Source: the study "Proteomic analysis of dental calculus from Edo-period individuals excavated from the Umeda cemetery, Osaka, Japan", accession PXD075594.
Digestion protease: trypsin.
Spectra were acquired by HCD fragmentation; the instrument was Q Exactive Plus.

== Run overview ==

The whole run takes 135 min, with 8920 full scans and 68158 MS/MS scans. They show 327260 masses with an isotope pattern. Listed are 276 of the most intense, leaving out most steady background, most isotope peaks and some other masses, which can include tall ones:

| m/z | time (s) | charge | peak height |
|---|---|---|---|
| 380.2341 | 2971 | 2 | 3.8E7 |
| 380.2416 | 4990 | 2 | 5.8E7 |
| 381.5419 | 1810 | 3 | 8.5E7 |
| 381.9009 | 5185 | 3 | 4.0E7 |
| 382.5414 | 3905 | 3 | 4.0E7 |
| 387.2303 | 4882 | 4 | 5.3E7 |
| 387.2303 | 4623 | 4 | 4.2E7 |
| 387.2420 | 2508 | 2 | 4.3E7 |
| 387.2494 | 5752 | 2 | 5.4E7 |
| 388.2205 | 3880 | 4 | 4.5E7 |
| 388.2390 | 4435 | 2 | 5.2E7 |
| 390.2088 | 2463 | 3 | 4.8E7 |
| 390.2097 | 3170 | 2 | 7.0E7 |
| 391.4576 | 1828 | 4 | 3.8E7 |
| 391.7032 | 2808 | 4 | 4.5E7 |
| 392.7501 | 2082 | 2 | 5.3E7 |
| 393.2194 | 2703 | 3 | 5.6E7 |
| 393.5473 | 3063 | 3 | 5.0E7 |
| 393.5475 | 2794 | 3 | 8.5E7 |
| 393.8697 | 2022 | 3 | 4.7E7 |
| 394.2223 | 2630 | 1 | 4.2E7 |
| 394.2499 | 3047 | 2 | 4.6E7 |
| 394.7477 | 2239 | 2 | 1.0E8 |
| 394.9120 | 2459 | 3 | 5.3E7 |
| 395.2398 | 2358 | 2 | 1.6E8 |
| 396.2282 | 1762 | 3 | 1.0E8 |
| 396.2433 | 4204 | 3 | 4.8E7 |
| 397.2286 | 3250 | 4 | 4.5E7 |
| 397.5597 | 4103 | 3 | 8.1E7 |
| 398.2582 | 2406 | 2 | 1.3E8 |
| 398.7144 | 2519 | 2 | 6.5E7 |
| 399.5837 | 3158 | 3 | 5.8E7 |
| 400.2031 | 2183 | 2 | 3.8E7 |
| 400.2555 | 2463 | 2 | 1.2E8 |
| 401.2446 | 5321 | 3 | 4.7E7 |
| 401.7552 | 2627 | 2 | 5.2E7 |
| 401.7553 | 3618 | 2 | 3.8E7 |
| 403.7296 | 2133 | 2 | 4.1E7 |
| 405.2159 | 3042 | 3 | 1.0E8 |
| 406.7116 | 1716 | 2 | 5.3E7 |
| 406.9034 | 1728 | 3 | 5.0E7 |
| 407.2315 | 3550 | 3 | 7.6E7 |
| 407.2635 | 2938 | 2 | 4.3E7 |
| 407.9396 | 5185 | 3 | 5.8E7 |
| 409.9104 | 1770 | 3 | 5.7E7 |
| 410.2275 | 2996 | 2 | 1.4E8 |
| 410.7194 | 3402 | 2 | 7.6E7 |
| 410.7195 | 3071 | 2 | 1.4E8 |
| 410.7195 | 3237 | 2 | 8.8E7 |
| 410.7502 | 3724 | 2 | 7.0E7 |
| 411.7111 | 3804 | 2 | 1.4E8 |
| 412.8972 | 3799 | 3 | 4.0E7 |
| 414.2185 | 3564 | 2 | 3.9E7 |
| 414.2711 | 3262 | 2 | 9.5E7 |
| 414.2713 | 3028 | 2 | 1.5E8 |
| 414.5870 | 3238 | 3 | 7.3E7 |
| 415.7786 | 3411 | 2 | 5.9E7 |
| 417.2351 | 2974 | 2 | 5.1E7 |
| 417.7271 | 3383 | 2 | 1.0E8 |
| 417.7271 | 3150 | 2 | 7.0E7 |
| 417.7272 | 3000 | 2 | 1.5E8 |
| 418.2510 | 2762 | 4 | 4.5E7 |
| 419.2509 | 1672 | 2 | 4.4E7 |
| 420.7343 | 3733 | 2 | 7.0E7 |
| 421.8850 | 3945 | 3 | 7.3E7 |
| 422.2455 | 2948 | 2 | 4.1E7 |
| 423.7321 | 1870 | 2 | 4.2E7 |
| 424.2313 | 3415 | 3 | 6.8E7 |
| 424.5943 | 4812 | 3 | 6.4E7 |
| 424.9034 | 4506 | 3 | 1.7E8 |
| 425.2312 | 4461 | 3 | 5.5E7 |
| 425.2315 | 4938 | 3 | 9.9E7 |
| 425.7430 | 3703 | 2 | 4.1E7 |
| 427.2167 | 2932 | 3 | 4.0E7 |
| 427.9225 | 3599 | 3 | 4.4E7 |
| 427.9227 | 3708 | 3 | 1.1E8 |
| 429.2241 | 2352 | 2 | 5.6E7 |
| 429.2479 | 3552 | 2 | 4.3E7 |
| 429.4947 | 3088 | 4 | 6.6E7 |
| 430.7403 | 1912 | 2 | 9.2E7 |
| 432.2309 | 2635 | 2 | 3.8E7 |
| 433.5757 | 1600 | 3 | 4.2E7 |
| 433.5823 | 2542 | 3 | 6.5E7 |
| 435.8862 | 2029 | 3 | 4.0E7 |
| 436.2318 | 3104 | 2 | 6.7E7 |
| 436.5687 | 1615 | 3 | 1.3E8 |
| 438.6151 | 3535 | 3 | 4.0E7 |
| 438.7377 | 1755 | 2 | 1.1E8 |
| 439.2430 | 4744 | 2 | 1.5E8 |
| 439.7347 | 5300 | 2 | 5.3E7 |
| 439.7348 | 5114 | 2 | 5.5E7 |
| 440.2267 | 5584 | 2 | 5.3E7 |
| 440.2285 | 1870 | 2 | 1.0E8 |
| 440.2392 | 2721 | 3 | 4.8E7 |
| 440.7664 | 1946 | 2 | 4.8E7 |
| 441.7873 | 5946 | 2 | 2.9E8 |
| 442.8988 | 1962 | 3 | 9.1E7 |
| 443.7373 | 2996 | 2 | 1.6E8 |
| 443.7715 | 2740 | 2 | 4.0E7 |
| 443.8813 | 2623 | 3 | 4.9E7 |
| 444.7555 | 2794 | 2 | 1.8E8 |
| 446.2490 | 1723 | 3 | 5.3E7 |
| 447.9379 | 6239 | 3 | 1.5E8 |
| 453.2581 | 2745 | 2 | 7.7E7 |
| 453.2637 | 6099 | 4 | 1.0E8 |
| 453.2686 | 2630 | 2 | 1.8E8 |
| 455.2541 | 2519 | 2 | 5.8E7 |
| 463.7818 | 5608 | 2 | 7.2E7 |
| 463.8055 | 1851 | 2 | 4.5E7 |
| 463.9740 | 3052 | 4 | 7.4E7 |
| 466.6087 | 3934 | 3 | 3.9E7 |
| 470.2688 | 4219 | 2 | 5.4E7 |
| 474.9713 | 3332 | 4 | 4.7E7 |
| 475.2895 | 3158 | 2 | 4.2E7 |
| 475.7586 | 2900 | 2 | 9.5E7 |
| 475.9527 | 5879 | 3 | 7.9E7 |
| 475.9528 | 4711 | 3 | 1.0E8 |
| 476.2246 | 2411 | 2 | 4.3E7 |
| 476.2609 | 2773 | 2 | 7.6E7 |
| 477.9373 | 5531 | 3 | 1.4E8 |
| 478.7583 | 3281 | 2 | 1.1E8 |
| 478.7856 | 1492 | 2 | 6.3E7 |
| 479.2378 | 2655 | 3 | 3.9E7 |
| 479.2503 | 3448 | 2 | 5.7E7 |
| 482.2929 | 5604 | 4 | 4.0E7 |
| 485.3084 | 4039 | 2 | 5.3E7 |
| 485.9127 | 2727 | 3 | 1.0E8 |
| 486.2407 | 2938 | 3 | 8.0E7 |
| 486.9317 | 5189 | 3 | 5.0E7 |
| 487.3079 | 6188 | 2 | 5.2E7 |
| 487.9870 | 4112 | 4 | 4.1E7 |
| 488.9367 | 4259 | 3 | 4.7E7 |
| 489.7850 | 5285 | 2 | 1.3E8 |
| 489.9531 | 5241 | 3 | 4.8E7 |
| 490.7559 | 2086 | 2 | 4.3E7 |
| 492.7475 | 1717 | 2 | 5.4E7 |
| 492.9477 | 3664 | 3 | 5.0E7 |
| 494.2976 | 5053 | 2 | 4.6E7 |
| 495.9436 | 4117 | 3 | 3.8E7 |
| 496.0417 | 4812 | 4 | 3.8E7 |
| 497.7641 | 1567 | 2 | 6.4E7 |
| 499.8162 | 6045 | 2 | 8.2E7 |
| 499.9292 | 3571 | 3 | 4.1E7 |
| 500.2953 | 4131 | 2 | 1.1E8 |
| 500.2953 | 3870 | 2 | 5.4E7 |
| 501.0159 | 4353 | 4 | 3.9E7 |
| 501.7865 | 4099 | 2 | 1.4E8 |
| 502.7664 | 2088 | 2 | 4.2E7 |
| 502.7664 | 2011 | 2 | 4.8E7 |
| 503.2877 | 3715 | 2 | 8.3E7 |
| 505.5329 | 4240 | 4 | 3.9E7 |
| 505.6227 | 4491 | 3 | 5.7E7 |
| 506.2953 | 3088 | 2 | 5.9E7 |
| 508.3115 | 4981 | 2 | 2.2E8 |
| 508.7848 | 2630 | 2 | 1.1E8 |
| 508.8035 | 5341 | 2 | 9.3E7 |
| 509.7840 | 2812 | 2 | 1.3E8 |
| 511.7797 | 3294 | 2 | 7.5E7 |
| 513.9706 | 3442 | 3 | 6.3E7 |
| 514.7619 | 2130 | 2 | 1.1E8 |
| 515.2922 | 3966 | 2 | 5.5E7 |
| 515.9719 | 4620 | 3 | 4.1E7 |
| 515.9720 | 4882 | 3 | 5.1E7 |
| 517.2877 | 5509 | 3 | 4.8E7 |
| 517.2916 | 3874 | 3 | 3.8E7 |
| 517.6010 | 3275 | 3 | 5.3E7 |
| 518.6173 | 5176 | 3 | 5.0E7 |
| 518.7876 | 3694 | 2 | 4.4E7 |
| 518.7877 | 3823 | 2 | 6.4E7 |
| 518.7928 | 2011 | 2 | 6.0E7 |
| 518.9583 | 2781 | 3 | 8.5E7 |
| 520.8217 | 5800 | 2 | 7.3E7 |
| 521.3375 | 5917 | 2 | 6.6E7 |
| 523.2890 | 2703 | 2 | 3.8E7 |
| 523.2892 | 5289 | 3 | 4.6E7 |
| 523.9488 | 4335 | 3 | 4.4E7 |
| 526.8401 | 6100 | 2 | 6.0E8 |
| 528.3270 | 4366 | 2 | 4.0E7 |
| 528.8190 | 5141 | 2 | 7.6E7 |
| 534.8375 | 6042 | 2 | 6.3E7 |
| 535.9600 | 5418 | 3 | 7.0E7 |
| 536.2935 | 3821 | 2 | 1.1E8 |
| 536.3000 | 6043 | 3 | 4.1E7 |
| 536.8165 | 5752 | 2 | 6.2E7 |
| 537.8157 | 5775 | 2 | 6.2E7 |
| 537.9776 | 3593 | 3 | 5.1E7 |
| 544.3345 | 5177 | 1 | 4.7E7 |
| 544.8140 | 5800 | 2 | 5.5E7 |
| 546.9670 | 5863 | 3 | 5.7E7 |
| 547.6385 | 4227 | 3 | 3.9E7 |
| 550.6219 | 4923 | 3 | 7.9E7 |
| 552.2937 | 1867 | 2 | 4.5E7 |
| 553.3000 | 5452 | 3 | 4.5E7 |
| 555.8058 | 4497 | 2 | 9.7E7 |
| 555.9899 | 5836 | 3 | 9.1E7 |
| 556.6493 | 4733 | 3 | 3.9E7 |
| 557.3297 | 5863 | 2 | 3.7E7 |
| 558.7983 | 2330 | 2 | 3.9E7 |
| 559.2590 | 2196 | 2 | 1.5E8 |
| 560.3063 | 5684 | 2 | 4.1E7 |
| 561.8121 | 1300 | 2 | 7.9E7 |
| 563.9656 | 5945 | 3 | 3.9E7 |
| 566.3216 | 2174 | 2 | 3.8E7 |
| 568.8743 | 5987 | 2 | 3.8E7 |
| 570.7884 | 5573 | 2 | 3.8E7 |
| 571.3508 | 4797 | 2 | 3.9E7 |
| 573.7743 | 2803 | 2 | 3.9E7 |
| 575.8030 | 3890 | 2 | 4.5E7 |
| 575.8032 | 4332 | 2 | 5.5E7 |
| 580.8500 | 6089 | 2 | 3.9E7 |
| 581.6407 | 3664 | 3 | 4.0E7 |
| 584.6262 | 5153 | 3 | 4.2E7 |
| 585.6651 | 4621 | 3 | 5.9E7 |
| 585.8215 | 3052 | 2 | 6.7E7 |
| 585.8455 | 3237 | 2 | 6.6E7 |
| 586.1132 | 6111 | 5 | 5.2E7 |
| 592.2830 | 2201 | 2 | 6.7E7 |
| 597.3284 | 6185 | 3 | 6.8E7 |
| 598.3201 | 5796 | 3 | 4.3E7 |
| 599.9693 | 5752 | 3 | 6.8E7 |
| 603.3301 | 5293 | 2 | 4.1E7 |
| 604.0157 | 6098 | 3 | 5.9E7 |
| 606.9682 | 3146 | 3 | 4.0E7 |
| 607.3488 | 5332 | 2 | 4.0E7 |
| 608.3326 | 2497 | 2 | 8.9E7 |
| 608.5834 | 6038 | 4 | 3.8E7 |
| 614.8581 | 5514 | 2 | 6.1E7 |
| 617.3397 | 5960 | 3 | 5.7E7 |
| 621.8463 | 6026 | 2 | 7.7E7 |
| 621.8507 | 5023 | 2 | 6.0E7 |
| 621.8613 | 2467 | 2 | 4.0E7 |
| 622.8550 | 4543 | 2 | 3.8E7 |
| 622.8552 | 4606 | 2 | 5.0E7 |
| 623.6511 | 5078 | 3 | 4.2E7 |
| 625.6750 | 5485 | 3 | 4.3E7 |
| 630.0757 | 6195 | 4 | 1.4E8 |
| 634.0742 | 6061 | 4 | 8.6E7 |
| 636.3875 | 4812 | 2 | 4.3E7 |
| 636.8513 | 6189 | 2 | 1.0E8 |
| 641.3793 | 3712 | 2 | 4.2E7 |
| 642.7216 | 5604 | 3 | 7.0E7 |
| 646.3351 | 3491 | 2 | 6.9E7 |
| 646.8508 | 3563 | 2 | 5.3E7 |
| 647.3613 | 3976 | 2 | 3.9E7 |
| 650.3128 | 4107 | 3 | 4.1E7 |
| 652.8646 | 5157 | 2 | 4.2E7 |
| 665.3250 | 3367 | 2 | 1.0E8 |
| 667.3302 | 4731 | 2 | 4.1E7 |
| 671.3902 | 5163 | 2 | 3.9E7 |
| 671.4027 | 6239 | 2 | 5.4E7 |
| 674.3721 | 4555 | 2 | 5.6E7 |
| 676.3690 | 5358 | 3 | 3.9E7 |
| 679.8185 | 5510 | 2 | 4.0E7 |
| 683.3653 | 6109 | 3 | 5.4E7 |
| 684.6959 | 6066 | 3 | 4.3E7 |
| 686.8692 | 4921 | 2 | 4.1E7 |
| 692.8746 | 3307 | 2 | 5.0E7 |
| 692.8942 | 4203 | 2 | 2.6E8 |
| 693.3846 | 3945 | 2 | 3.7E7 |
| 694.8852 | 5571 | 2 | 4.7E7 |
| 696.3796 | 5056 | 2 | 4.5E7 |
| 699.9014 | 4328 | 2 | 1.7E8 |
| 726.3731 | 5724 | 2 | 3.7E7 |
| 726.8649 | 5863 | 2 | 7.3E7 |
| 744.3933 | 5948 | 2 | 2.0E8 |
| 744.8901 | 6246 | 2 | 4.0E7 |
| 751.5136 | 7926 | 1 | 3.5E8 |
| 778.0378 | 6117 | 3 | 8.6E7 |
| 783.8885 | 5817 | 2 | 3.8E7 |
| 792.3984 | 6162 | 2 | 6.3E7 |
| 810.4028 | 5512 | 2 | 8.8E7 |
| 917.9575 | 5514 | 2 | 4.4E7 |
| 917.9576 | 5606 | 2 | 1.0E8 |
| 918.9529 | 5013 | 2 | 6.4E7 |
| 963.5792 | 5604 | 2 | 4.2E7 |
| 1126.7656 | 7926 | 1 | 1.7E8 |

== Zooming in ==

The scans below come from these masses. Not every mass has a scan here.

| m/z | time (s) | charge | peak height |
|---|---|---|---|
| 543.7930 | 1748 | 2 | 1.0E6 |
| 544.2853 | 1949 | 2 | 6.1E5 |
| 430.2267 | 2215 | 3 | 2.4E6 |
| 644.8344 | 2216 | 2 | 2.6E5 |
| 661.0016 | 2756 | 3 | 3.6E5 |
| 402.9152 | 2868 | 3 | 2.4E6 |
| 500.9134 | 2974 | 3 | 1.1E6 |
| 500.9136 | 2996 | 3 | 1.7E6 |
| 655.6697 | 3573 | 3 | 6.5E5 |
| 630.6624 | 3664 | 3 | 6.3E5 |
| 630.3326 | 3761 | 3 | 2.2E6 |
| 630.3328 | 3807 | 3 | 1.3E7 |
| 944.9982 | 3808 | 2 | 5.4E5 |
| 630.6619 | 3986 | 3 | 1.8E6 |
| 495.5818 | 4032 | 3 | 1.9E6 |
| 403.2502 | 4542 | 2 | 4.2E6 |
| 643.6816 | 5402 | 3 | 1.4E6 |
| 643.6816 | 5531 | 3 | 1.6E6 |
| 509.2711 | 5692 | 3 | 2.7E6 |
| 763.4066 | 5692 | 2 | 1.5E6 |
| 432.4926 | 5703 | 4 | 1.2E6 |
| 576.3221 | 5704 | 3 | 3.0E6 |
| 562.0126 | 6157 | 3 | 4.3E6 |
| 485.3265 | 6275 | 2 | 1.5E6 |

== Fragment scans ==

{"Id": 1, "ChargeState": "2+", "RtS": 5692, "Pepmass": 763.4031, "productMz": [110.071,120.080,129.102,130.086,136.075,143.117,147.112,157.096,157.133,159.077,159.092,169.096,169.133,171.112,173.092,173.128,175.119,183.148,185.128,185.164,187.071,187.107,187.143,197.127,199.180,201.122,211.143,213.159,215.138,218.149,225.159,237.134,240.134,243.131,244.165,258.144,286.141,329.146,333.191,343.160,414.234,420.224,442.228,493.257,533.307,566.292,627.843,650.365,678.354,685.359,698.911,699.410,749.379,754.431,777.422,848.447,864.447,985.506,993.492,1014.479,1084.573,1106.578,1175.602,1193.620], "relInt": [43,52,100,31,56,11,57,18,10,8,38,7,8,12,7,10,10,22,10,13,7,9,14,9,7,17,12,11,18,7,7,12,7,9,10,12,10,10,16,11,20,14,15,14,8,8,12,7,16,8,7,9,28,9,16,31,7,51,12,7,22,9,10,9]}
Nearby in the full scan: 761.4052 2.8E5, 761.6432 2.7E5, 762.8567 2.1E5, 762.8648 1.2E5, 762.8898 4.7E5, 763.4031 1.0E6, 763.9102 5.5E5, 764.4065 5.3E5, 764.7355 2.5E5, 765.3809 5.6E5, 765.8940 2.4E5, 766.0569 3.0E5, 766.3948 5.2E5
Interpretation: GVDGLVHVSELSWK (99%)
Assignments:
110.071 → imm(H)
129.102 → a2
130.086 → y1-NH3
143.117 → internal-GL-CO
147.112 → y1
157.096 → b2
159.092 → imm(W)
169.096 → internal-VS-H2O
171.112 → internal-GL
173.128 → internal-LS-CO
185.164 → internal-LV-CO
187.107 → internal-VS
201.122 → internal-LS
213.159 → internal-LV
215.138 → internal-EL-CO
237.134 → internal-VH
243.131 → internal-EL
286.141 → internal-DGL
329.146 → b4
333.191 → y2
414.234 → a5
420.224 → y3
442.228 → b5
493.257 → y8 2+
533.307 → y4
627.843 → y11 2+
678.354 → b7
685.359 → y12 2+
749.379 → y6
777.422 → b8
848.447 → y7
864.447 → b9
985.506 → y8
993.492 → b10
1084.573 → y9
1106.578 → b11
1175.602 → b12-H2O
1193.620 → b12

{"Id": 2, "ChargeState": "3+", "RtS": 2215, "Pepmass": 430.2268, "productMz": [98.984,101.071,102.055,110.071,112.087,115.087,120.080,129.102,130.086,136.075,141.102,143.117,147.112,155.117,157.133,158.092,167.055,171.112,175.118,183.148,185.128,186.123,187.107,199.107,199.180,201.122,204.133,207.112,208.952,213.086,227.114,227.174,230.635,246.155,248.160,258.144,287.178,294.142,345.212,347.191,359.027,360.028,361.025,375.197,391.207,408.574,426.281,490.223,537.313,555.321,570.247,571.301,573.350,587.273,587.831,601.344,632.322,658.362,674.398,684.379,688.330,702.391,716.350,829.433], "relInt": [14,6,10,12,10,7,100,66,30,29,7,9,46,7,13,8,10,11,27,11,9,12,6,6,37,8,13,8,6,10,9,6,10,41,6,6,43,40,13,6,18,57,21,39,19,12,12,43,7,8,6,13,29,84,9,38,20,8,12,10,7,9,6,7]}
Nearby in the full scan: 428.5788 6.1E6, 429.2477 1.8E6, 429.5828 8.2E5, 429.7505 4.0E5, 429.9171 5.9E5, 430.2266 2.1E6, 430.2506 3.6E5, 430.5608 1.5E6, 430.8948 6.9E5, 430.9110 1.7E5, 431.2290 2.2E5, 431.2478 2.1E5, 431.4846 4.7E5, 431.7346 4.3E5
Interpretation: FSRPITPDEAR (99%)
Assignments:
102.055 → imm(E)
112.087 → imm(R-NH3)
120.080 → imm(F)
158.092 → y1-NH3
171.112 → internal-TP-CO
175.118 → y1
199.107 → internal-TP
207.112 → a2
213.086 → internal-PD
246.155 → y2
294.142 → y5 2+
375.197 → y3
391.207 → b3
490.223 → y4
570.247 → y5-NH3
571.301 → y10 2+
573.350 → a5
587.273 → y5
601.344 → b5
674.398 → a6
684.379 → b6-H2O
688.330 → y6
702.391 → b6

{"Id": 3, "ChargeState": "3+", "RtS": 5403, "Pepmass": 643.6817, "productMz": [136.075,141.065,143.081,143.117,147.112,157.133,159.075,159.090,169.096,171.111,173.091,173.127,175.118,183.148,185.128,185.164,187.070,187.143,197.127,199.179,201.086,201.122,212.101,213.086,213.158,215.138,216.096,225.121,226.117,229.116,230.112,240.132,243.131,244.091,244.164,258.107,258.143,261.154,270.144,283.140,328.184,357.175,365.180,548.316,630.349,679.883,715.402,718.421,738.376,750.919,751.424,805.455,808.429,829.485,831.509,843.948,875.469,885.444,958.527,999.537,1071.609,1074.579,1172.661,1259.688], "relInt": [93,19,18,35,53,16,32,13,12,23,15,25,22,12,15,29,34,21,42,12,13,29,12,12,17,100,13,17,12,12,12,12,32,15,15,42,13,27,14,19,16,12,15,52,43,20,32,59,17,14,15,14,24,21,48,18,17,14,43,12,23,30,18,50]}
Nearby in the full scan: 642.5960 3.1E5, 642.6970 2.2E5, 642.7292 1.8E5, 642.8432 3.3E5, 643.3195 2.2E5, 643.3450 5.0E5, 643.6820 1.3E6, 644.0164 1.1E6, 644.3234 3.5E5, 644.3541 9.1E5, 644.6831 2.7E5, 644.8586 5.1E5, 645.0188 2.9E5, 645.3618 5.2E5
Interpretation: ELADAAVSTIEIERAVNK (99%)
Assignments:
147.112 → y1
215.138 → a2
225.121 → b2-H2O
240.132 → internal-AVS-H2O
243.131 → b2
258.107 → internal-ADA
258.143 → internal-AVS
261.154 → y2
357.175 → internal-DAAV
630.349 → y11 2+
679.883 → y12 2+
715.402 → y13 2+
750.919 → y14 2+
751.424 → y14 2+ 13C
808.429 → y15 2+
829.485 → y7
843.948 → y16 2+
958.527 → y8
1071.609 → y9
1172.661 → y10
1259.688 → y11

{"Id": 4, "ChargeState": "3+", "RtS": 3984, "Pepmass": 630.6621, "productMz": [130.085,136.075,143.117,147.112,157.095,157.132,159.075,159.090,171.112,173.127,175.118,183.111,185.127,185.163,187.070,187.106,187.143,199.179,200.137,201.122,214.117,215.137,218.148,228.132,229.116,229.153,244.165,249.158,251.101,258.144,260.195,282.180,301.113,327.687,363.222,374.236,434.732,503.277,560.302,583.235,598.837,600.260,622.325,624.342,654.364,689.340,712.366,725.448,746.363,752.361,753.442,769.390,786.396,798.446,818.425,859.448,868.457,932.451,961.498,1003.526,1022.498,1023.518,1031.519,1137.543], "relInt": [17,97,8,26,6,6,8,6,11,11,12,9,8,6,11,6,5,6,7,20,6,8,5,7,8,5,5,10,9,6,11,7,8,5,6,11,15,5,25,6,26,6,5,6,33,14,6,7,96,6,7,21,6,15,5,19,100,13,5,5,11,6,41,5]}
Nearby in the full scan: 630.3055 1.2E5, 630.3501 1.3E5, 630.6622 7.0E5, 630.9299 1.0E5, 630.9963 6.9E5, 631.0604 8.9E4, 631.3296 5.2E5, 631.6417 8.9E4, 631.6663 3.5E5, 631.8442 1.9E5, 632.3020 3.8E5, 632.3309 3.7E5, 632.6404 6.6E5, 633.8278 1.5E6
Interpretation: VGGRVANVN(deam)YLGEGENIK (99%)
Assignments:
130.085 → y1-NH3
136.075 → imm(Y)
143.117 → internal-VA-CO
147.112 → y1
157.095 → b2
159.075 → internal-GE-CO
171.112 → internal-VA
187.070 → internal-GE
200.137 → internal-NI-CO
214.117 → b3
228.132 → internal-NI
260.195 → y2
301.113 → internal-GEN
327.687 → b7 2+
374.236 → y3
434.732 → b9 2+
503.277 → y4
560.302 → y5
654.364 → b7
689.340 → y6
746.363 → y7
752.361 → y14-NH3 2+
753.442 → b8
859.448 → y8
868.457 → b9
1003.526 → a10
1022.498 → y9
1031.519 → b10
1137.543 → y10

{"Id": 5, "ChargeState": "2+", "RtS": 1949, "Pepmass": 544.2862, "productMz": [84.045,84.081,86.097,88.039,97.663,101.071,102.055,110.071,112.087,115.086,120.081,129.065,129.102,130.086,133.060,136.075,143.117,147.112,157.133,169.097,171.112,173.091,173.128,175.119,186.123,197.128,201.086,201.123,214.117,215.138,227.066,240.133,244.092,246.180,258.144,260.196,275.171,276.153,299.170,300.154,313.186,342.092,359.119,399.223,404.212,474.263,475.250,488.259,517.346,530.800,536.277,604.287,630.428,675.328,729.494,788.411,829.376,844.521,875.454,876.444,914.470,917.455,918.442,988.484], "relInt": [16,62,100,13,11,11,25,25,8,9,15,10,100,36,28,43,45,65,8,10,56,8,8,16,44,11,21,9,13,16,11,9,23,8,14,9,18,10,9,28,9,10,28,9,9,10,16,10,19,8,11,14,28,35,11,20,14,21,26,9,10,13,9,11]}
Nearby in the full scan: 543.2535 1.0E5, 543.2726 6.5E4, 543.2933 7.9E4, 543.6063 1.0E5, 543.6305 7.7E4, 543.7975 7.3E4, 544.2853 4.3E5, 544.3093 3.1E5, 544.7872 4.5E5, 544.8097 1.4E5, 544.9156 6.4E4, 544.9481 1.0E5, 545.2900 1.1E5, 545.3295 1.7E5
Interpretation: VAEIAQ(deam)AEGAK (99%)
Assignments:
84.045 → imm(E-H2O)
84.081 → imm(K-NH3)
86.097 → imm(L/I)
102.055 → imm(E)
129.102 → y1-H2O
130.086 → y1-NH3
143.117 → a2
147.112 → y1
171.112 → b2
201.123 → y2-NH3
258.144 → y3-NH3
275.171 → y3
300.154 → b3
404.212 → y4
475.250 → y5
604.287 → y6
675.328 → y7
788.411 → y8
917.455 → y9
988.484 → y10

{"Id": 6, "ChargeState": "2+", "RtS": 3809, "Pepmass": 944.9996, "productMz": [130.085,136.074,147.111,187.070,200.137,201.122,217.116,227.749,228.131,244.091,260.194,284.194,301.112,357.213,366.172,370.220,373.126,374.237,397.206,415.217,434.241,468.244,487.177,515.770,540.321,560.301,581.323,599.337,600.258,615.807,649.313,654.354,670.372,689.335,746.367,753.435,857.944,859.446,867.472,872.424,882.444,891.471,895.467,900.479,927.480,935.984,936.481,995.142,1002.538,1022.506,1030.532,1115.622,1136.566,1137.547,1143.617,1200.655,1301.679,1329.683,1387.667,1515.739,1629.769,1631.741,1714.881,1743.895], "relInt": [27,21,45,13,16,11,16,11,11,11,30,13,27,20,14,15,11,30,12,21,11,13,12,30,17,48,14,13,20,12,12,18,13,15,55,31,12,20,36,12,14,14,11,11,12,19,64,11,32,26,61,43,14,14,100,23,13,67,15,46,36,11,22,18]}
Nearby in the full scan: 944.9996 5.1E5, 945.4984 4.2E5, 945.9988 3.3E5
Against scan 4, the neutral mass is about 0.98 Da lighter. The peaks in common include scan 4's y1, y2, y3, y5, y6, y7, y8 and y9. Shifted by that mass, divided by the ion's charge: scan 4's b9 to 867.472, b9 2+ to 434.241, b10 to 1030.532, y10 to 1136.566.
Interpretation: VGGRVANVNYLGEGENIK (99%)
Assignments:
130.085 → y1-NH3
136.074 → imm(Y)
147.111 → y1
187.070 → internal-GE
200.137 → internal-NI-CO
228.131 → internal-NI
244.091 → internal-EN
260.194 → y2
301.112 → internal-GEN
357.213 → y3-NH3
370.220 → b4
374.237 → y3
434.241 → b9 2+
515.770 → b10 2+
540.321 → b6
560.301 → y5
654.354 → b7
689.335 → y6
746.367 → y7
753.435 → b8
857.944 → y16-H2O 2+
859.446 → y8
867.472 → b9
895.467 → y17 2+
935.984 → p-H2O 2+
936.481 → p-NH3 2+
1002.538 → a10
1022.506 → y9
1030.532 → b10
1115.622 → a11
1136.566 → y10
1143.617 → b11
1200.655 → b12
1301.679 → a13
1329.683 → b13
1515.739 → b15
1629.769 → b16
1714.881 → y16-H2O

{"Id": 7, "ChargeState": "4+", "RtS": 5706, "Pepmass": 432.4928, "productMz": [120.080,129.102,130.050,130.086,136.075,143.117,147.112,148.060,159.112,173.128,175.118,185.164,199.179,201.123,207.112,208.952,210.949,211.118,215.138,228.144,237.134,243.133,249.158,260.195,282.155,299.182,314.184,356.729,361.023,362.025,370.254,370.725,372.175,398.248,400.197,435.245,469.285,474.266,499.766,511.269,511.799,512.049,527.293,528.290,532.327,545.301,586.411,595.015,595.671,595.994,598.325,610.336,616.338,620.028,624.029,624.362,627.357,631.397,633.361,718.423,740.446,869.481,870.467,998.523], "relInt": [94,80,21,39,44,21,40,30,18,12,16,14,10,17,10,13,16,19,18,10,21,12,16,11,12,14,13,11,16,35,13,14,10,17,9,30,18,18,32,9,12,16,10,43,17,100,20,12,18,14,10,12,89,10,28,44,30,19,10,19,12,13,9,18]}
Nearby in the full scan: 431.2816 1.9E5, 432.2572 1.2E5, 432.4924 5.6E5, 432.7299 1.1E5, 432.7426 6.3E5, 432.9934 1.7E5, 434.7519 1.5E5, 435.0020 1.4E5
Interpretation: KYVHVLEELAARVAE (99%)
Assignments:
130.050 → y1-H2O
136.075 → imm(Y)
148.060 → y1
299.182 → internal-AAR
314.184 → b5 2+
370.725 → b6 2+
372.175 → internal-LEE
398.248 → internal-AARV
400.197 → internal-YVH
435.245 → b7 2+
474.266 → y4
499.766 → b8 2+
511.269 → b4-NH3
528.290 → b4
545.301 → y5
598.325 → y6-H2O
610.336 → b5-NH3
616.338 → y6
627.357 → b5
740.446 → b6
869.481 → b7
998.523 → b8

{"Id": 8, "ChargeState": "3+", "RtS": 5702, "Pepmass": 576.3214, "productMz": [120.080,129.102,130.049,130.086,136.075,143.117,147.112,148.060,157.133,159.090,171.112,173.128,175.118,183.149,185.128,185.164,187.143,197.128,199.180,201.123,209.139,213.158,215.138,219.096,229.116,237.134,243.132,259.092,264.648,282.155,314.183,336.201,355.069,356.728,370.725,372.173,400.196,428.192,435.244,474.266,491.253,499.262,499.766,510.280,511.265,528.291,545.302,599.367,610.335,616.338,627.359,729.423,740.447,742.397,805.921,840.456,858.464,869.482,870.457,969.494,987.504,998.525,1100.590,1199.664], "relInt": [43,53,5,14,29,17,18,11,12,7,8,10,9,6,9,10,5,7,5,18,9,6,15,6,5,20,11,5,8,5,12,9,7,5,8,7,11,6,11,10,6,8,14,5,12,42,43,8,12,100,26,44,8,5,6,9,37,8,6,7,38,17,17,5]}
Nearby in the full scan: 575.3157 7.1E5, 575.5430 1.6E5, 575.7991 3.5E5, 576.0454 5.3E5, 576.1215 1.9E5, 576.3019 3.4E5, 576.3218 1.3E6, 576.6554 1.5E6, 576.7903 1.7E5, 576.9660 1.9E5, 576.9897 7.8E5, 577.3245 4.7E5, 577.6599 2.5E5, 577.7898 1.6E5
The same neutral mass as scan 7, at another charge and at about the same time. The peaks in common include that scan's b7, b7 2+, b8, b8 2+, y1, y4, y5 and y6.
Interpretation: KYVHVLEELAARVAE (99%)
Assignments:
130.049 → y1-H2O
136.075 → imm(Y)
143.117 → internal-VA-CO
148.060 → y1
157.133 → internal-LA-CO
171.112 → internal-VA
185.128 → internal-LA
185.164 → internal-VL-CO
209.139 → internal-VH-CO
213.158 → internal-VL
215.138 → internal-LE-CO
219.096 → y2
237.134 → internal-VH
243.132 → internal-LE
259.092 → internal-EE
264.648 → b4 2+
314.183 → b5 2+
336.201 → internal-VHV
370.725 → b6 2+
372.173 → internal-LEE
400.196 → internal-YVH
435.244 → b7 2+
474.266 → y4
491.253 → b8-NH3 2+
499.262 → internal-YVHV
499.766 → b8 2+
510.280 → b4-H2O
511.265 → b4-NH3
528.291 → b4
545.302 → y5
599.367 → a5
610.335 → b5-NH3
616.338 → y6
627.359 → b5
729.423 → y7
740.447 → b6
840.456 → y8-H2O
858.464 → y8
869.482 → b7
969.494 → y9-H2O
987.504 → y9
998.525 → b8
1100.590 → y10
1199.664 → y11

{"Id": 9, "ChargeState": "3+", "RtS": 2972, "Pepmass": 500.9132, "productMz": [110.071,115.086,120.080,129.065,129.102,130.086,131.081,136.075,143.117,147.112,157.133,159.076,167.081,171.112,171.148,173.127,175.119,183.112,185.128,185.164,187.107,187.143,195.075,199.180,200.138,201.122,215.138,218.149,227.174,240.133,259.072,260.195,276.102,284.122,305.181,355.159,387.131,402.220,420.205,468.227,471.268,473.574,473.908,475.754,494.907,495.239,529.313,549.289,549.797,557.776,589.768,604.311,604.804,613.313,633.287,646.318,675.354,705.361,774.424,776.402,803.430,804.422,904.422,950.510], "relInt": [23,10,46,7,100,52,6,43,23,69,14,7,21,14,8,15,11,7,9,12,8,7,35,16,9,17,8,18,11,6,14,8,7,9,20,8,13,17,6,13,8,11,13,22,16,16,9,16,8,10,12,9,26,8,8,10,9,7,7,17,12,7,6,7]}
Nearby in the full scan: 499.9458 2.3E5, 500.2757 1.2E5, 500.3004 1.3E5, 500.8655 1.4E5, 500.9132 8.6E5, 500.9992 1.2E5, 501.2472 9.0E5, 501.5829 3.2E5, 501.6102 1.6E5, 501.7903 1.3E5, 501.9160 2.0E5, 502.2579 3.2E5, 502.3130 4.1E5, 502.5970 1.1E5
Interpretation: QM(ox)QFFGARVN(deam)SAK (98%)
Assignments:
120.080 → imm(F)
129.065 → internal-GA
129.102 → y1-H2O
130.086 → y1-NH3
131.081 → internal-SA-CO
147.112 → y1
159.076 → internal-SA
200.138 → y2-H2O
201.122 → y2-NH3
218.149 → y2
259.072 → b2-NH3
276.102 → b2
305.181 → y3
387.131 → b3-NH3
402.220 → y8 2+
420.205 → y4
475.754 → y9 2+
494.907 → p-H2O 3+
495.239 → p-NH3 3+
549.289 → y10 2+
589.768 → b10-H2O 2+
604.311 → y11-H2O 2+
604.804 → y11-NH3 2+
613.313 → y11 2+
633.287 → b11-H2O 2+
803.430 → y8
950.510 → y9

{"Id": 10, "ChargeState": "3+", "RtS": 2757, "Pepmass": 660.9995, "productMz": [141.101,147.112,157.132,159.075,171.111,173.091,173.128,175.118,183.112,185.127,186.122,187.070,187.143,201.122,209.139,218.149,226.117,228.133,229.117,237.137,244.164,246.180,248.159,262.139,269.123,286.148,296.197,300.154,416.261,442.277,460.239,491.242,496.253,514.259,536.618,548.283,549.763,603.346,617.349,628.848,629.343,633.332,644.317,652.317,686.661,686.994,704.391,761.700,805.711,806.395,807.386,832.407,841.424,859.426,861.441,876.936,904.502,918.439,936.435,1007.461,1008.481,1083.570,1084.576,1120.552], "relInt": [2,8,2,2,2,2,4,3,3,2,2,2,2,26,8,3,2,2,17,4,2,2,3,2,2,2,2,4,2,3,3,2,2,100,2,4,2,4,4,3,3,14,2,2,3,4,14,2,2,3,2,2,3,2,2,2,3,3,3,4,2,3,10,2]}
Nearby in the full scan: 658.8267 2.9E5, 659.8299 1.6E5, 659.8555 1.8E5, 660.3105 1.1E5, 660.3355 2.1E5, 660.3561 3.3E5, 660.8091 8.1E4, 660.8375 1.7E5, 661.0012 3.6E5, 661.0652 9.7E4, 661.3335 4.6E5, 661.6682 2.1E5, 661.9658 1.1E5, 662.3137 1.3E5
Interpretation: DLATGKEQSM(ox)TVTGGSALAK (90%)
Assignments:
147.112 → y1
201.122 → a2
218.149 → y2
229.117 → b2
300.154 → b3
603.346 → y7
704.391 → y8
832.407 → y17-H2O 2+
841.424 → y17 2+
876.936 → y18 2+
904.502 → y10
1120.552 → y12-H2O

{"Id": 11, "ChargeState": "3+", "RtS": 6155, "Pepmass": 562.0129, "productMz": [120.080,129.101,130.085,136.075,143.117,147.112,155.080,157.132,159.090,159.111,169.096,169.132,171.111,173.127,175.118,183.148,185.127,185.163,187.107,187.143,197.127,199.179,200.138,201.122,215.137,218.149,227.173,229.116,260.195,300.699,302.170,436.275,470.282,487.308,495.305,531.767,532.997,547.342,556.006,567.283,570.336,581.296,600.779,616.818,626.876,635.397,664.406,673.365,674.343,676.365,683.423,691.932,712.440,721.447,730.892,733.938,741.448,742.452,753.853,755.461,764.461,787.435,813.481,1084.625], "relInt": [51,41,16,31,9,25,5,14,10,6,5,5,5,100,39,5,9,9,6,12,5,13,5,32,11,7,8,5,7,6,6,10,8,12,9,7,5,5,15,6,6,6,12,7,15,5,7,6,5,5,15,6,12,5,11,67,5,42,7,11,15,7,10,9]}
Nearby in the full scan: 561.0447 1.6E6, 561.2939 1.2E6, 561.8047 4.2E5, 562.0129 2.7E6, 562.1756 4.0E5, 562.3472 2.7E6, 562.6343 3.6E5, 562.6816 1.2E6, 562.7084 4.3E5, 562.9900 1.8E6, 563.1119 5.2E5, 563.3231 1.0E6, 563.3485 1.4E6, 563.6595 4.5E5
Interpretation: SITLLRELSALGVRR (99%)
Assignments:
143.117 → internal-LG-CO
157.132 → internal-AL-CO
171.111 → internal-LG
173.127 → a2
175.118 → y1
185.127 → internal-AL
187.143 → internal-IT-CO
197.127 → internal-IT-H2O
199.179 → internal-LL-CO
201.122 → b2
215.137 → internal-IT
227.173 → internal-LL
300.699 → y5 2+
302.170 → b3
436.275 → y8 2+
470.282 → y4-NH3
487.308 → y4
495.305 → y13 3+
532.997 → y14 3+
556.006 → p-H2O 3+
570.336 → y10-NH3 2+
626.876 → y11-NH3 2+
635.397 → y11 2+
683.423 → y12-NH3 2+
691.932 → y12 2+
733.938 → y13-NH3 2+
742.452 → y13 2+
755.461 → b14 2+
813.481 → b7
1084.625 → b10

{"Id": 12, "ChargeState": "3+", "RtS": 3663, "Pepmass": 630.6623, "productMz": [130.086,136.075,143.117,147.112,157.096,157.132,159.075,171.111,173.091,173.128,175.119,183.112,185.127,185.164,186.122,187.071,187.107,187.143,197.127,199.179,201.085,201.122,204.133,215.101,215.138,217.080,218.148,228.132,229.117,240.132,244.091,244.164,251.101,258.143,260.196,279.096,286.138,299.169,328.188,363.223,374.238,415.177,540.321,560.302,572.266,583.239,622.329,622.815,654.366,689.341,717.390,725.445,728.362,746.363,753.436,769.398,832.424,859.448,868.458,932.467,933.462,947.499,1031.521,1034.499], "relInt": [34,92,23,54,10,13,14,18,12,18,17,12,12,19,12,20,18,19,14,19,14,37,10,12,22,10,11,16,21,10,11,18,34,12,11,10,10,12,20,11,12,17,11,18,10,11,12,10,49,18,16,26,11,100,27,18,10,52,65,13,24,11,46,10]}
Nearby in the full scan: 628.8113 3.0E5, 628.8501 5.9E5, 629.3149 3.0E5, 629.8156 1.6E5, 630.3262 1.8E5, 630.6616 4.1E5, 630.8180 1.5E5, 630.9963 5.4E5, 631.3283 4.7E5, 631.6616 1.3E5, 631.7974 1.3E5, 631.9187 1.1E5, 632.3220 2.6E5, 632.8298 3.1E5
Same precursor as scan 4, but 5 min earlier. Recurring here: that scan's b10, y1, y2, y3, y5, y6, y7 and y8.
Interpretation: VGGRVANVN(deam)YLGEGENIK (99%)
Assignments:
130.086 → y1-NH3
136.075 → imm(Y)
143.117 → internal-VA-CO
147.112 → y1
157.096 → b2
159.075 → internal-GE-CO
171.111 → internal-VA
186.122 → a3
187.071 → internal-GE
187.107 → internal-VN(deam)-CO
215.101 → internal-VN(deam)
228.132 → internal-NI
244.091 → internal-EN
251.101 → internal-N(deam)Y-CO
260.196 → y2
279.096 → internal-N(deam)Y
374.238 → y3
540.321 → b6
560.302 → y5
654.366 → b7
689.341 → y6
746.363 → y7
753.436 → b8
859.448 → y8
868.458 → b9
1031.521 → b10

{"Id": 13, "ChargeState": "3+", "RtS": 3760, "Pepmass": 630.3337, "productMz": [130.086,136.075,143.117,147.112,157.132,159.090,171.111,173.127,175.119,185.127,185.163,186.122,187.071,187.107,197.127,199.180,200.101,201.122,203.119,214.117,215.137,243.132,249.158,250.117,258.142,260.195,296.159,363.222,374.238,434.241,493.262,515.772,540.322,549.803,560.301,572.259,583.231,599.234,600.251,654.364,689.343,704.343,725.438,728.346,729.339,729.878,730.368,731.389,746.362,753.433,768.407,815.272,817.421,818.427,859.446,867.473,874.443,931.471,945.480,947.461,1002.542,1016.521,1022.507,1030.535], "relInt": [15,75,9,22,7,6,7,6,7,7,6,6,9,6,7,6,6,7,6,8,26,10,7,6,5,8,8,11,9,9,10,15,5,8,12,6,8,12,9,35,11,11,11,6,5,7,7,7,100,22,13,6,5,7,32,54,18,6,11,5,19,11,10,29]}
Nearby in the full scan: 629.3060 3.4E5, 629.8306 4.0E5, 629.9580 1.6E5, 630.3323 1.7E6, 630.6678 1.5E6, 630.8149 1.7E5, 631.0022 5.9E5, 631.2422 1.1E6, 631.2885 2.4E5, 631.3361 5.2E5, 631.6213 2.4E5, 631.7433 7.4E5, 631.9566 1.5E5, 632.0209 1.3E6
Same neutral mass as scan 6, at another charge. The peaks in common include that scan's y1, y2, y3, y5, y6, y7, y8 and y9.
Interpretation: VGGRVANVNYLGEGENIK (99%)
Assignments:
130.086 → y1-NH3
136.075 → imm(Y)
143.117 → internal-VA-CO
147.112 → y1
171.111 → internal-VA
186.122 → a3
187.071 → internal-GE
214.117 → b3
260.195 → y2
374.238 → y3
434.241 → b9 2+
515.772 → b10 2+
540.322 → b6
560.301 → y5
654.364 → b7
689.343 → y6
725.438 → a8
728.346 → y7-H2O
729.339 → y7-NH3
746.362 → y7
753.433 → b8
859.446 → y8
867.473 → b9
1002.542 → a10
1022.507 → y9
1030.535 → b10

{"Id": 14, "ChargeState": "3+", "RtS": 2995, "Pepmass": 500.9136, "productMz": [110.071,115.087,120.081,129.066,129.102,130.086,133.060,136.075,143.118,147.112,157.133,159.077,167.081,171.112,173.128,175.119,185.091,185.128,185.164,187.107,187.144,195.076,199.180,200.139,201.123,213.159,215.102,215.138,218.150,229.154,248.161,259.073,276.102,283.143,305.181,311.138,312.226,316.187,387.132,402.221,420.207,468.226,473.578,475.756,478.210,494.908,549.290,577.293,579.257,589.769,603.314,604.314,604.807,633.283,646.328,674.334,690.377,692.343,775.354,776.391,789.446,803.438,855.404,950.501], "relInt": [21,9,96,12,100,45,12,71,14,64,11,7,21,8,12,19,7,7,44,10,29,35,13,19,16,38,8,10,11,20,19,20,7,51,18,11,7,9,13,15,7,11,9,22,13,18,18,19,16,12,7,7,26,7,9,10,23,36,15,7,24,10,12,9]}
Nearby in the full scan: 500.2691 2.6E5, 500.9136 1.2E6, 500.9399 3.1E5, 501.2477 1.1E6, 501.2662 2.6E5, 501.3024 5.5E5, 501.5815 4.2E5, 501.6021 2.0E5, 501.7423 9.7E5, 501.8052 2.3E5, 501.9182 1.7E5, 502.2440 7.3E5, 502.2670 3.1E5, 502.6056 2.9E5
The same precursor as scan 9 and at about the same time. The peaks in common include scan 9's y2, y3, y4, y8, y8 2+, y9, y9 2+ and y10 2+.
Interpretation: QM(ox)QFFGARVN(deam)SAK (98%)
Assignments:
120.081 → imm(F)
129.102 → y1-H2O
130.086 → y1-NH3
147.112 → y1
200.139 → y2-H2O
201.123 → y2-NH3
218.150 → y2
259.073 → b2-NH3
276.102 → b2
305.181 → y3
387.132 → b3-NH3
402.221 → y8 2+
420.207 → y4
475.756 → y9 2+
494.908 → p-H2O 3+
549.290 → y10 2+
589.769 → b10-H2O 2+
604.314 → y11-H2O 2+
604.807 → y11-NH3 2+
633.283 → b11-H2O 2+
803.438 → y8
950.501 → y9

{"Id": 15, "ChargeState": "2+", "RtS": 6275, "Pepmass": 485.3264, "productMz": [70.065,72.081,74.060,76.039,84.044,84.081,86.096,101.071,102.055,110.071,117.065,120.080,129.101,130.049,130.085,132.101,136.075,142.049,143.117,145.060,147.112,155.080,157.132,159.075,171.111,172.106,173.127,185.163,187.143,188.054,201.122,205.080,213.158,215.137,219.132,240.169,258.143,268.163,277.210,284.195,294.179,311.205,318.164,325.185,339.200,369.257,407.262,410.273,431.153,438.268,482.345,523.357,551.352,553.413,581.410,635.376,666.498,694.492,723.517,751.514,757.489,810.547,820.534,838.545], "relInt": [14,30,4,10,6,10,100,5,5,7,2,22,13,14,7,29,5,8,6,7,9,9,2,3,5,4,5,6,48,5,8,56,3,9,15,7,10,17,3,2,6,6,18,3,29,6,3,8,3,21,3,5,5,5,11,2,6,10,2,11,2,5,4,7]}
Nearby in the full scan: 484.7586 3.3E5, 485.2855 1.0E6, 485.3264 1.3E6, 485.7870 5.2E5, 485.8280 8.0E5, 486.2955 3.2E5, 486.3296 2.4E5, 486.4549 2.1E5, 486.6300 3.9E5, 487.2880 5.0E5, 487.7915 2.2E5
Interpretation: VLRIVLGSL (99%)
Assignments:
72.081 → imm(V)
86.096 → imm(L/I)
132.101 → y1
185.163 → a2
201.122 → y2-H2O
213.158 → b2
219.132 → y2
258.143 → y3-H2O
369.257 → b3
482.345 → b4
553.413 → a5
581.410 → b5
666.498 → a6
694.492 → b6
723.517 → a7
751.514 → b7
757.489 → y7
810.547 → a8
820.534 → b8-H2O
838.545 → b8

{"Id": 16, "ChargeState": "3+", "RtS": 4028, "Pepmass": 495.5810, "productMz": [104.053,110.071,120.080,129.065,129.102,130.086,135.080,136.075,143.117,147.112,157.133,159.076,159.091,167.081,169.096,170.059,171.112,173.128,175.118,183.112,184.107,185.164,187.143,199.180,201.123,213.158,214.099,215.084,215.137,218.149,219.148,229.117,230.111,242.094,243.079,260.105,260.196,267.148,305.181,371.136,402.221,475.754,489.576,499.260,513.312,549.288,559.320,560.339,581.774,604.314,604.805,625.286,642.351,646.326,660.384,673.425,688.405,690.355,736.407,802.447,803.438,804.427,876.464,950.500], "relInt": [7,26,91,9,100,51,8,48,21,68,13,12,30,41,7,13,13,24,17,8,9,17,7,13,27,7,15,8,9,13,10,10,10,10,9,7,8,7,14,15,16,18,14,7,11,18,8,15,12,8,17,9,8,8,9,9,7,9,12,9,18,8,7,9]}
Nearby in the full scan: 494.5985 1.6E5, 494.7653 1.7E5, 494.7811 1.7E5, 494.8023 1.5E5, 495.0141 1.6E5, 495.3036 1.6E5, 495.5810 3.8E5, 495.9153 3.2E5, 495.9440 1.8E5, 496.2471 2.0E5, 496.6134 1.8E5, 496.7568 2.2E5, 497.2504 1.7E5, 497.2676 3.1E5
Against scan 9, this peptide measures about 16.00 Da lighter. The peaks in common include that scan's y1, y2, y3, y8, y8 2+, y9, y9 2+ and y10 2+. Moved by the same mass: that scan's b2 to 260.105.
Interpretation: QMQFFGARVN(deam)SAK (95%)
Assignments:
104.053 → imm(M)
120.080 → imm(F)
129.065 → internal-GA
129.102 → y1-H2O
130.086 → y1-NH3
147.112 → y1
159.076 → internal-SA
201.123 → y2-NH3
218.149 → y2
242.094 → b2-H2O
243.079 → b2-NH3
260.105 → b2
305.181 → y3
371.136 → b3-NH3
402.221 → y8 2+
475.754 → y9 2+
489.576 → p-H2O 3+
549.288 → y10 2+
581.774 → b10-H2O 2+
604.314 → y11-H2O 2+
604.805 → y11-NH3 2+
625.286 → b11-H2O 2+
803.438 → y8
950.500 → y9

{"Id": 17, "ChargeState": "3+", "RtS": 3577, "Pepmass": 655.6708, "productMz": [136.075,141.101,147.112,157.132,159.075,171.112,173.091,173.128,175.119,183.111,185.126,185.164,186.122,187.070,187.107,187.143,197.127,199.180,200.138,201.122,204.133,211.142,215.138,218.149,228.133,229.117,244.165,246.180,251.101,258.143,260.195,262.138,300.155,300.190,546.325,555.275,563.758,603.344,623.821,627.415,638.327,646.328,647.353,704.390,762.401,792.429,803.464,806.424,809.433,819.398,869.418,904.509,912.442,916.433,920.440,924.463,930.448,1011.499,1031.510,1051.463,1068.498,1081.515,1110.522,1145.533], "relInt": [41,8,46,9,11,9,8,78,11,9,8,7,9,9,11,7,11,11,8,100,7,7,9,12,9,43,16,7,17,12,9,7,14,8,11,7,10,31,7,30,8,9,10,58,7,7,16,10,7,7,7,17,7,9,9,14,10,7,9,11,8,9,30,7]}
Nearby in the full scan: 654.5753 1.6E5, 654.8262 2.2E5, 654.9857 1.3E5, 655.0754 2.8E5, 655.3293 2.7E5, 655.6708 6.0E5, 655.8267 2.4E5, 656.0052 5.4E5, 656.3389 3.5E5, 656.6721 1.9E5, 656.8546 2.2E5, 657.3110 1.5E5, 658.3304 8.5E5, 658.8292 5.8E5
Against scan 10, the neutral mass is about 15.99 Da lighter. Recurring here: that scan's b2, b3, y1, y2, y7, y8 and y10.
Interpretation: DLATGKEQSMTVTGGSALAK (99%)
Assignments:
147.112 → y1
200.138 → y2-H2O
201.122 → a2
218.149 → y2
229.117 → b2
258.143 → internal-VTG
300.155 → b3
546.325 → y6
603.344 → y7
704.390 → y8
803.464 → y9
904.509 → y10
912.442 → b9-H2O
930.448 → b9

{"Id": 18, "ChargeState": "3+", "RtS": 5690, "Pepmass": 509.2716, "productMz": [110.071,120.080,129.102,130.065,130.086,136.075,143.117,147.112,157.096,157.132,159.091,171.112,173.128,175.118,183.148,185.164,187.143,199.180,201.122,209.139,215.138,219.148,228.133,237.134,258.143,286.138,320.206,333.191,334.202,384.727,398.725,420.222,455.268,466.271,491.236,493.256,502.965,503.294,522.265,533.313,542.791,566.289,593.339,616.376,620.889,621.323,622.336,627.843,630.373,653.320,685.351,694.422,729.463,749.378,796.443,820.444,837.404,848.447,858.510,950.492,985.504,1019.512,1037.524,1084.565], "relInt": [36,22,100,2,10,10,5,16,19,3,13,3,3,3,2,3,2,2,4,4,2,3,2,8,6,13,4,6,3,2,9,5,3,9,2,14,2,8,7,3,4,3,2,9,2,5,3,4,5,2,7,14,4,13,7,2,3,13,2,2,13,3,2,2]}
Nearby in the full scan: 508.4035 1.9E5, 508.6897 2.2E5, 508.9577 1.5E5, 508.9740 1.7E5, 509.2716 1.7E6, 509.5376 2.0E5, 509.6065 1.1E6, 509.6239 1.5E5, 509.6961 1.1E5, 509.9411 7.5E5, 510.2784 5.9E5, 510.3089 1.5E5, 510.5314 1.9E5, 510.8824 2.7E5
Same neutral mass as scan 1, in a different charge state and at about the same time. Shared peaks include scan 1's y3, y6, y7, y8, y8 2+, y9, y11 2+ and y12 2+.
Interpretation: GVDGLVHVSELSWK (99%)
Assignments:
110.071 → imm(H)
129.102 → a2
130.086 → y1-NH3
143.117 → internal-GL-CO
147.112 → y1
157.096 → b2
159.091 → imm(W)
171.112 → internal-GL
173.128 → internal-LS-CO
201.122 → internal-LS
209.139 → internal-VH-CO
237.134 → internal-VH
286.138 → internal-DGL
333.191 → y2
420.222 → y3
493.256 → y8 2+
542.791 → y9 2+
627.843 → y11 2+
685.351 → y12 2+
749.378 → y6
848.447 → y7
985.504 → y8
1084.565 → y9

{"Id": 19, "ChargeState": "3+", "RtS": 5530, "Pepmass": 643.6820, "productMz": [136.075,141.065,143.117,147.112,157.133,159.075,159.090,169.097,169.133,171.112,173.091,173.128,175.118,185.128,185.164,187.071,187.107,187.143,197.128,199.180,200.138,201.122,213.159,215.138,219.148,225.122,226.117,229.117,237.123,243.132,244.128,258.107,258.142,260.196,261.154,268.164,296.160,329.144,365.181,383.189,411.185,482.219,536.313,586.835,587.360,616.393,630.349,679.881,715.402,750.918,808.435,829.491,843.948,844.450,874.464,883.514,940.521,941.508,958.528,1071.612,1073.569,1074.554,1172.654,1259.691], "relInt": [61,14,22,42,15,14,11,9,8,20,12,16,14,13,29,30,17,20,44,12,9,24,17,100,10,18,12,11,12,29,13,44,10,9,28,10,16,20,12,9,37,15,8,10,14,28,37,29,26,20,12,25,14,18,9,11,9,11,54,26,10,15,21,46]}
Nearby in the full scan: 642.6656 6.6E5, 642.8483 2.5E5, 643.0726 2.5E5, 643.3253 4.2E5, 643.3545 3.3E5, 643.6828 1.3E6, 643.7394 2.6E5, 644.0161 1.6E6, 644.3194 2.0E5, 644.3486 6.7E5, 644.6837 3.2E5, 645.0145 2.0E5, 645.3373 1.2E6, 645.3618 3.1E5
The same precursor as scan 3, but 2 min later. Recurring here: that scan's y10, y11, y11 2+, y12 2+, y13 2+, y14 2+, y15 2+ and y16 2+.
Interpretation: ELADAAVSTIEIERAVNK (99%)
Assignments:
143.117 → internal-AV-CO
147.112 → y1
157.133 → internal-LA-CO
159.075 → internal-AD-CO
169.097 → internal-VS-H2O
171.112 → internal-AV
185.128 → internal-LA
187.071 → internal-AD
187.107 → internal-VS
215.138 → a2
225.122 → b2-H2O
243.132 → b2
244.128 → y2-NH3
258.107 → internal-ADA
258.142 → internal-AVS
261.154 → y2
296.160 → b3-H2O
329.144 → internal-ADAA
411.185 → b4-H2O
482.219 → b5-H2O
536.313 → y9 2+
586.835 → y10 2+
587.360 → y5
630.349 → y11 2+
679.881 → y12 2+
715.402 → y13 2+
750.918 → y14 2+
808.435 → y15 2+
829.491 → y7
843.948 → y16 2+
844.450 → y16 2+ 13C
940.521 → y8-H2O
941.508 → y8-NH3
958.528 → y8
1071.612 → y9
1172.654 → y10
1259.691 → y11

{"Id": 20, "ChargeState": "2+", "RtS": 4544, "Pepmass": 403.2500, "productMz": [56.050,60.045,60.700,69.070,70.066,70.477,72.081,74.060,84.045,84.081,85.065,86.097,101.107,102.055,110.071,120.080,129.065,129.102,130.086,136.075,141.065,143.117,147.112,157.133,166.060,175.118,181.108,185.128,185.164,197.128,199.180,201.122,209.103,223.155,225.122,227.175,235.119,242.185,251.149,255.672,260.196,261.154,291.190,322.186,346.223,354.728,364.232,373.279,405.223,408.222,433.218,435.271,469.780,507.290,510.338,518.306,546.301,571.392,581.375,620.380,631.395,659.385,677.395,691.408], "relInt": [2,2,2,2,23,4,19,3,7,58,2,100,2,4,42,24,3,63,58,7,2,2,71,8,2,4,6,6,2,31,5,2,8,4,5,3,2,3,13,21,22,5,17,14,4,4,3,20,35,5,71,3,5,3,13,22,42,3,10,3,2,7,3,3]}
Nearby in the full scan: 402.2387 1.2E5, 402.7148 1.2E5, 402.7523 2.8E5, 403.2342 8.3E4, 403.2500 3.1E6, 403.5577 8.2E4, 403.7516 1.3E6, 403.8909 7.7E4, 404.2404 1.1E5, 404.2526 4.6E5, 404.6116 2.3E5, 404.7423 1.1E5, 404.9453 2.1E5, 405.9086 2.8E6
Interpretation: TPPHLLK (75%)
Assignments:
70.066 → imm(P)
74.060 → a1
84.081 → imm(K-NH3)
86.097 → imm(L/I)
101.107 → imm(K)
110.071 → imm(H)
129.102 → y1-H2O
130.086 → y1-NH3
147.112 → y1
199.180 → internal-LL-CO
223.155 → internal-HL-CO
227.175 → internal-LL
235.119 → internal-PH
242.185 → y2-H2O
251.149 → internal-HL
255.672 → y4 2+
260.196 → y2
364.232 → internal-HLL
373.279 → y3
405.223 → a4
433.218 → b4
510.338 → y4
518.306 → a5
546.301 → b5
631.395 → a6
659.385 → b6

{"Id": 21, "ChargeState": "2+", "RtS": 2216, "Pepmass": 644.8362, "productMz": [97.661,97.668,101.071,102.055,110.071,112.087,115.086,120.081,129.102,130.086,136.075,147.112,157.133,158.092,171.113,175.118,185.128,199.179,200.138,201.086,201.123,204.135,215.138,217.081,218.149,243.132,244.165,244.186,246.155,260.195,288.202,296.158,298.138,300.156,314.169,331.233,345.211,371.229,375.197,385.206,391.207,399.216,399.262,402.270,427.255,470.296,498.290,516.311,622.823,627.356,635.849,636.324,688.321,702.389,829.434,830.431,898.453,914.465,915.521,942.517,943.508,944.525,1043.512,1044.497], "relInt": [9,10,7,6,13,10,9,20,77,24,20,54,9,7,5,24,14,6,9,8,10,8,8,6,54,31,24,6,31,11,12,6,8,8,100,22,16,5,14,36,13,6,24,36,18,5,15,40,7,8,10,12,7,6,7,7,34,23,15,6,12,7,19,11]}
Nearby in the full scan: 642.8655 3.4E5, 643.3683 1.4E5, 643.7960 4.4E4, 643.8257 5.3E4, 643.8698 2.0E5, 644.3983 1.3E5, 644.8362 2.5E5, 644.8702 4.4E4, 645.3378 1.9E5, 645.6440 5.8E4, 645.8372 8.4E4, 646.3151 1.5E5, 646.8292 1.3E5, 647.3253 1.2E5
The same neutral mass as scan 2, in a different charge state and at about the same time. Recurring here: that scan's b3, b6, y1, y2, y3 and y6.
Interpretation: FSRPITPDEAR (99%)
Assignments:
102.055 → imm(E)
112.087 → imm(R-NH3)
120.081 → imm(F)
158.092 → y1-NH3
175.118 → y1
246.155 → y2
375.197 → y3
391.207 → b3
636.324 → p-NH3 2+
688.321 → y6
702.389 → b6
898.453 → y8
914.465 → b8
1043.512 → b9

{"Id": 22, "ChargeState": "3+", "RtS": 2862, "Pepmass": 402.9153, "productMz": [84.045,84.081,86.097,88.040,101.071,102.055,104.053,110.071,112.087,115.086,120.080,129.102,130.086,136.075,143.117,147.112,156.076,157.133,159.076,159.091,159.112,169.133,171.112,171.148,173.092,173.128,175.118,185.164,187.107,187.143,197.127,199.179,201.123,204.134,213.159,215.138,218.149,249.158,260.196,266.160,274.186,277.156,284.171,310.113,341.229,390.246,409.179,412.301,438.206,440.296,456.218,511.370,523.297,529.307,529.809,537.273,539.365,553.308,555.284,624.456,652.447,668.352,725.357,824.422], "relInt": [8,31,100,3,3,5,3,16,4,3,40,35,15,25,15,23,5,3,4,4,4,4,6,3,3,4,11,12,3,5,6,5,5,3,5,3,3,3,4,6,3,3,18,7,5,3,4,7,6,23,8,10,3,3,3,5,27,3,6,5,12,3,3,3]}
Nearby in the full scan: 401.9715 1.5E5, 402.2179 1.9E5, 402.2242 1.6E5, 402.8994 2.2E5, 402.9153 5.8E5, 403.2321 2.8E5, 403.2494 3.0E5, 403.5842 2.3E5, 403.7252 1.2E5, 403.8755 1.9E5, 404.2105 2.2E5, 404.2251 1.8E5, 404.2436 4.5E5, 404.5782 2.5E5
Interpretation: RALVVLVGDHK (99%)
Assignments:
84.081 → imm(K-NH3)
86.097 → imm(L/I)
88.040 → imm(D)
110.071 → imm(H)
112.087 → imm(R-NH3)
129.102 → y1-H2O
130.086 → y1-NH3
147.112 → y1
185.164 → internal-LV-CO
213.159 → internal-LV
266.160 → y2-H2O
284.171 → y2
310.113 → internal-GDH
341.229 → b3
409.179 → internal-VGDH
412.301 → a4
438.206 → y4-H2O
440.296 → b4
456.218 → y4
511.370 → a5
537.273 → y5-H2O
539.365 → b5
555.284 → y5
624.456 → a6
652.447 → b6

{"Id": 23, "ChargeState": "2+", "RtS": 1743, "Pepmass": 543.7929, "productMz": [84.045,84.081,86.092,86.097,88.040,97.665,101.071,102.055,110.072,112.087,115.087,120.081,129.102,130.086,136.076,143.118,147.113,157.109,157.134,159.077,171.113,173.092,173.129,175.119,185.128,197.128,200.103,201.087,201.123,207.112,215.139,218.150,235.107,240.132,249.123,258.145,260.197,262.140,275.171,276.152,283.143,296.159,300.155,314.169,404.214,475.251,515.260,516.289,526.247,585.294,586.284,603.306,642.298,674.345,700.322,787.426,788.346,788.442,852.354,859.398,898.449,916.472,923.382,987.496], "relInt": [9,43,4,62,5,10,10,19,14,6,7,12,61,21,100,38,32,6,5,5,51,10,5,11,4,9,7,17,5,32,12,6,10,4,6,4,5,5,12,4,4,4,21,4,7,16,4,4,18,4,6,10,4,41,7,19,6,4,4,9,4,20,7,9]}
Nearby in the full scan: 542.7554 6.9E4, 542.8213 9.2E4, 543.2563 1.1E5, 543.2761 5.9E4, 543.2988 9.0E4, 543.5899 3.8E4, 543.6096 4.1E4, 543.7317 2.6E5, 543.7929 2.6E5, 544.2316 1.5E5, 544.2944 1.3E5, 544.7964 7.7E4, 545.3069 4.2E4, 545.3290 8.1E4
Compared with scan 5, the neutral mass is about 0.99 Da lighter. The peaks in common include scan 5's b2, b3, y1, y3, y4 and y5. Shifted by that mass: scan 5's y6 to 603.306, y7 to 674.345, y8 to 787.426, y9 to 916.472.
Interpretation: VAEIAQAEGAK (99%)
Assignments:
84.045 → imm(E-H2O)
84.081 → imm(K-NH3)
86.097 → imm(L/I)
101.071 → imm(Q)
102.055 → imm(E)
129.102 → y1-H2O
130.086 → y1-NH3
143.118 → a2
147.113 → y1
157.134 → internal-IA-CO
171.113 → b2
173.092 → internal-AE-CO
185.128 → internal-IA
200.103 → internal-AQ
201.087 → internal-AE
201.123 → y2-NH3
218.150 → y2
258.145 → y3-NH3
275.171 → y3
296.159 → internal-AEI-H2O
300.155 → b3
314.169 → internal-AEI
404.214 → y4
475.251 → y5
585.294 → y6-H2O
586.284 → y6-NH3
603.306 → y6
674.345 → y7
787.426 → y8
916.472 → y9

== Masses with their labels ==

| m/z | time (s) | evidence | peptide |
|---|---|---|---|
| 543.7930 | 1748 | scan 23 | VAEIAQAEGAK |
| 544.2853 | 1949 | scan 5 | VAEIAQ(deam)AEGAK |
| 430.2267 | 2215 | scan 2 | FSRPITPDEAR |
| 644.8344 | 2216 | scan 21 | FSRPITPDEAR |
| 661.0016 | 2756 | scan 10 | DLATGKEQSM(ox)TVTGGSALAK |
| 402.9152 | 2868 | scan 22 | RALVVLVGDHK |
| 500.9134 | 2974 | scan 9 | QM(ox)QFFGARVN(deam)SAK |
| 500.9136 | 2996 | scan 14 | QM(ox)QFFGARVN(deam)SAK |
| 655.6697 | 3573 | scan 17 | DLATGKEQSMTVTGGSALAK |
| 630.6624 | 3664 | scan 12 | VGGRVANVN(deam)YLGEGENIK |
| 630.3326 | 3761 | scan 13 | VGGRVANVNYLGEGENIK |
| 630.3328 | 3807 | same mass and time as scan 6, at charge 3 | VGGRVANVNYLGEGENIK |
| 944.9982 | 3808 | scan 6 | VGGRVANVNYLGEGENIK |
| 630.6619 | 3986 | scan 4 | VGGRVANVN(deam)YLGEGENIK |
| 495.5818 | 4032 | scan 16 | QMQFFGARVN(deam)SAK |
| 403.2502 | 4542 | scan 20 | TPPHLLK (uncertain) |
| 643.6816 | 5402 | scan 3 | ELADAAVSTIEIERAVNK |
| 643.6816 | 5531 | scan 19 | ELADAAVSTIEIERAVNK |
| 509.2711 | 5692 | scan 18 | GVDGLVHVSELSWK |
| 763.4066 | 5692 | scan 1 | GVDGLVHVSELSWK |
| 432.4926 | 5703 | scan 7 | KYVHVLEELAARVAE |
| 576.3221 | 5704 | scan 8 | KYVHVLEELAARVAE |
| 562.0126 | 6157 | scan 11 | SITLLRELSALGVRR |
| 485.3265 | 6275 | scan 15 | VLRIVLGSL |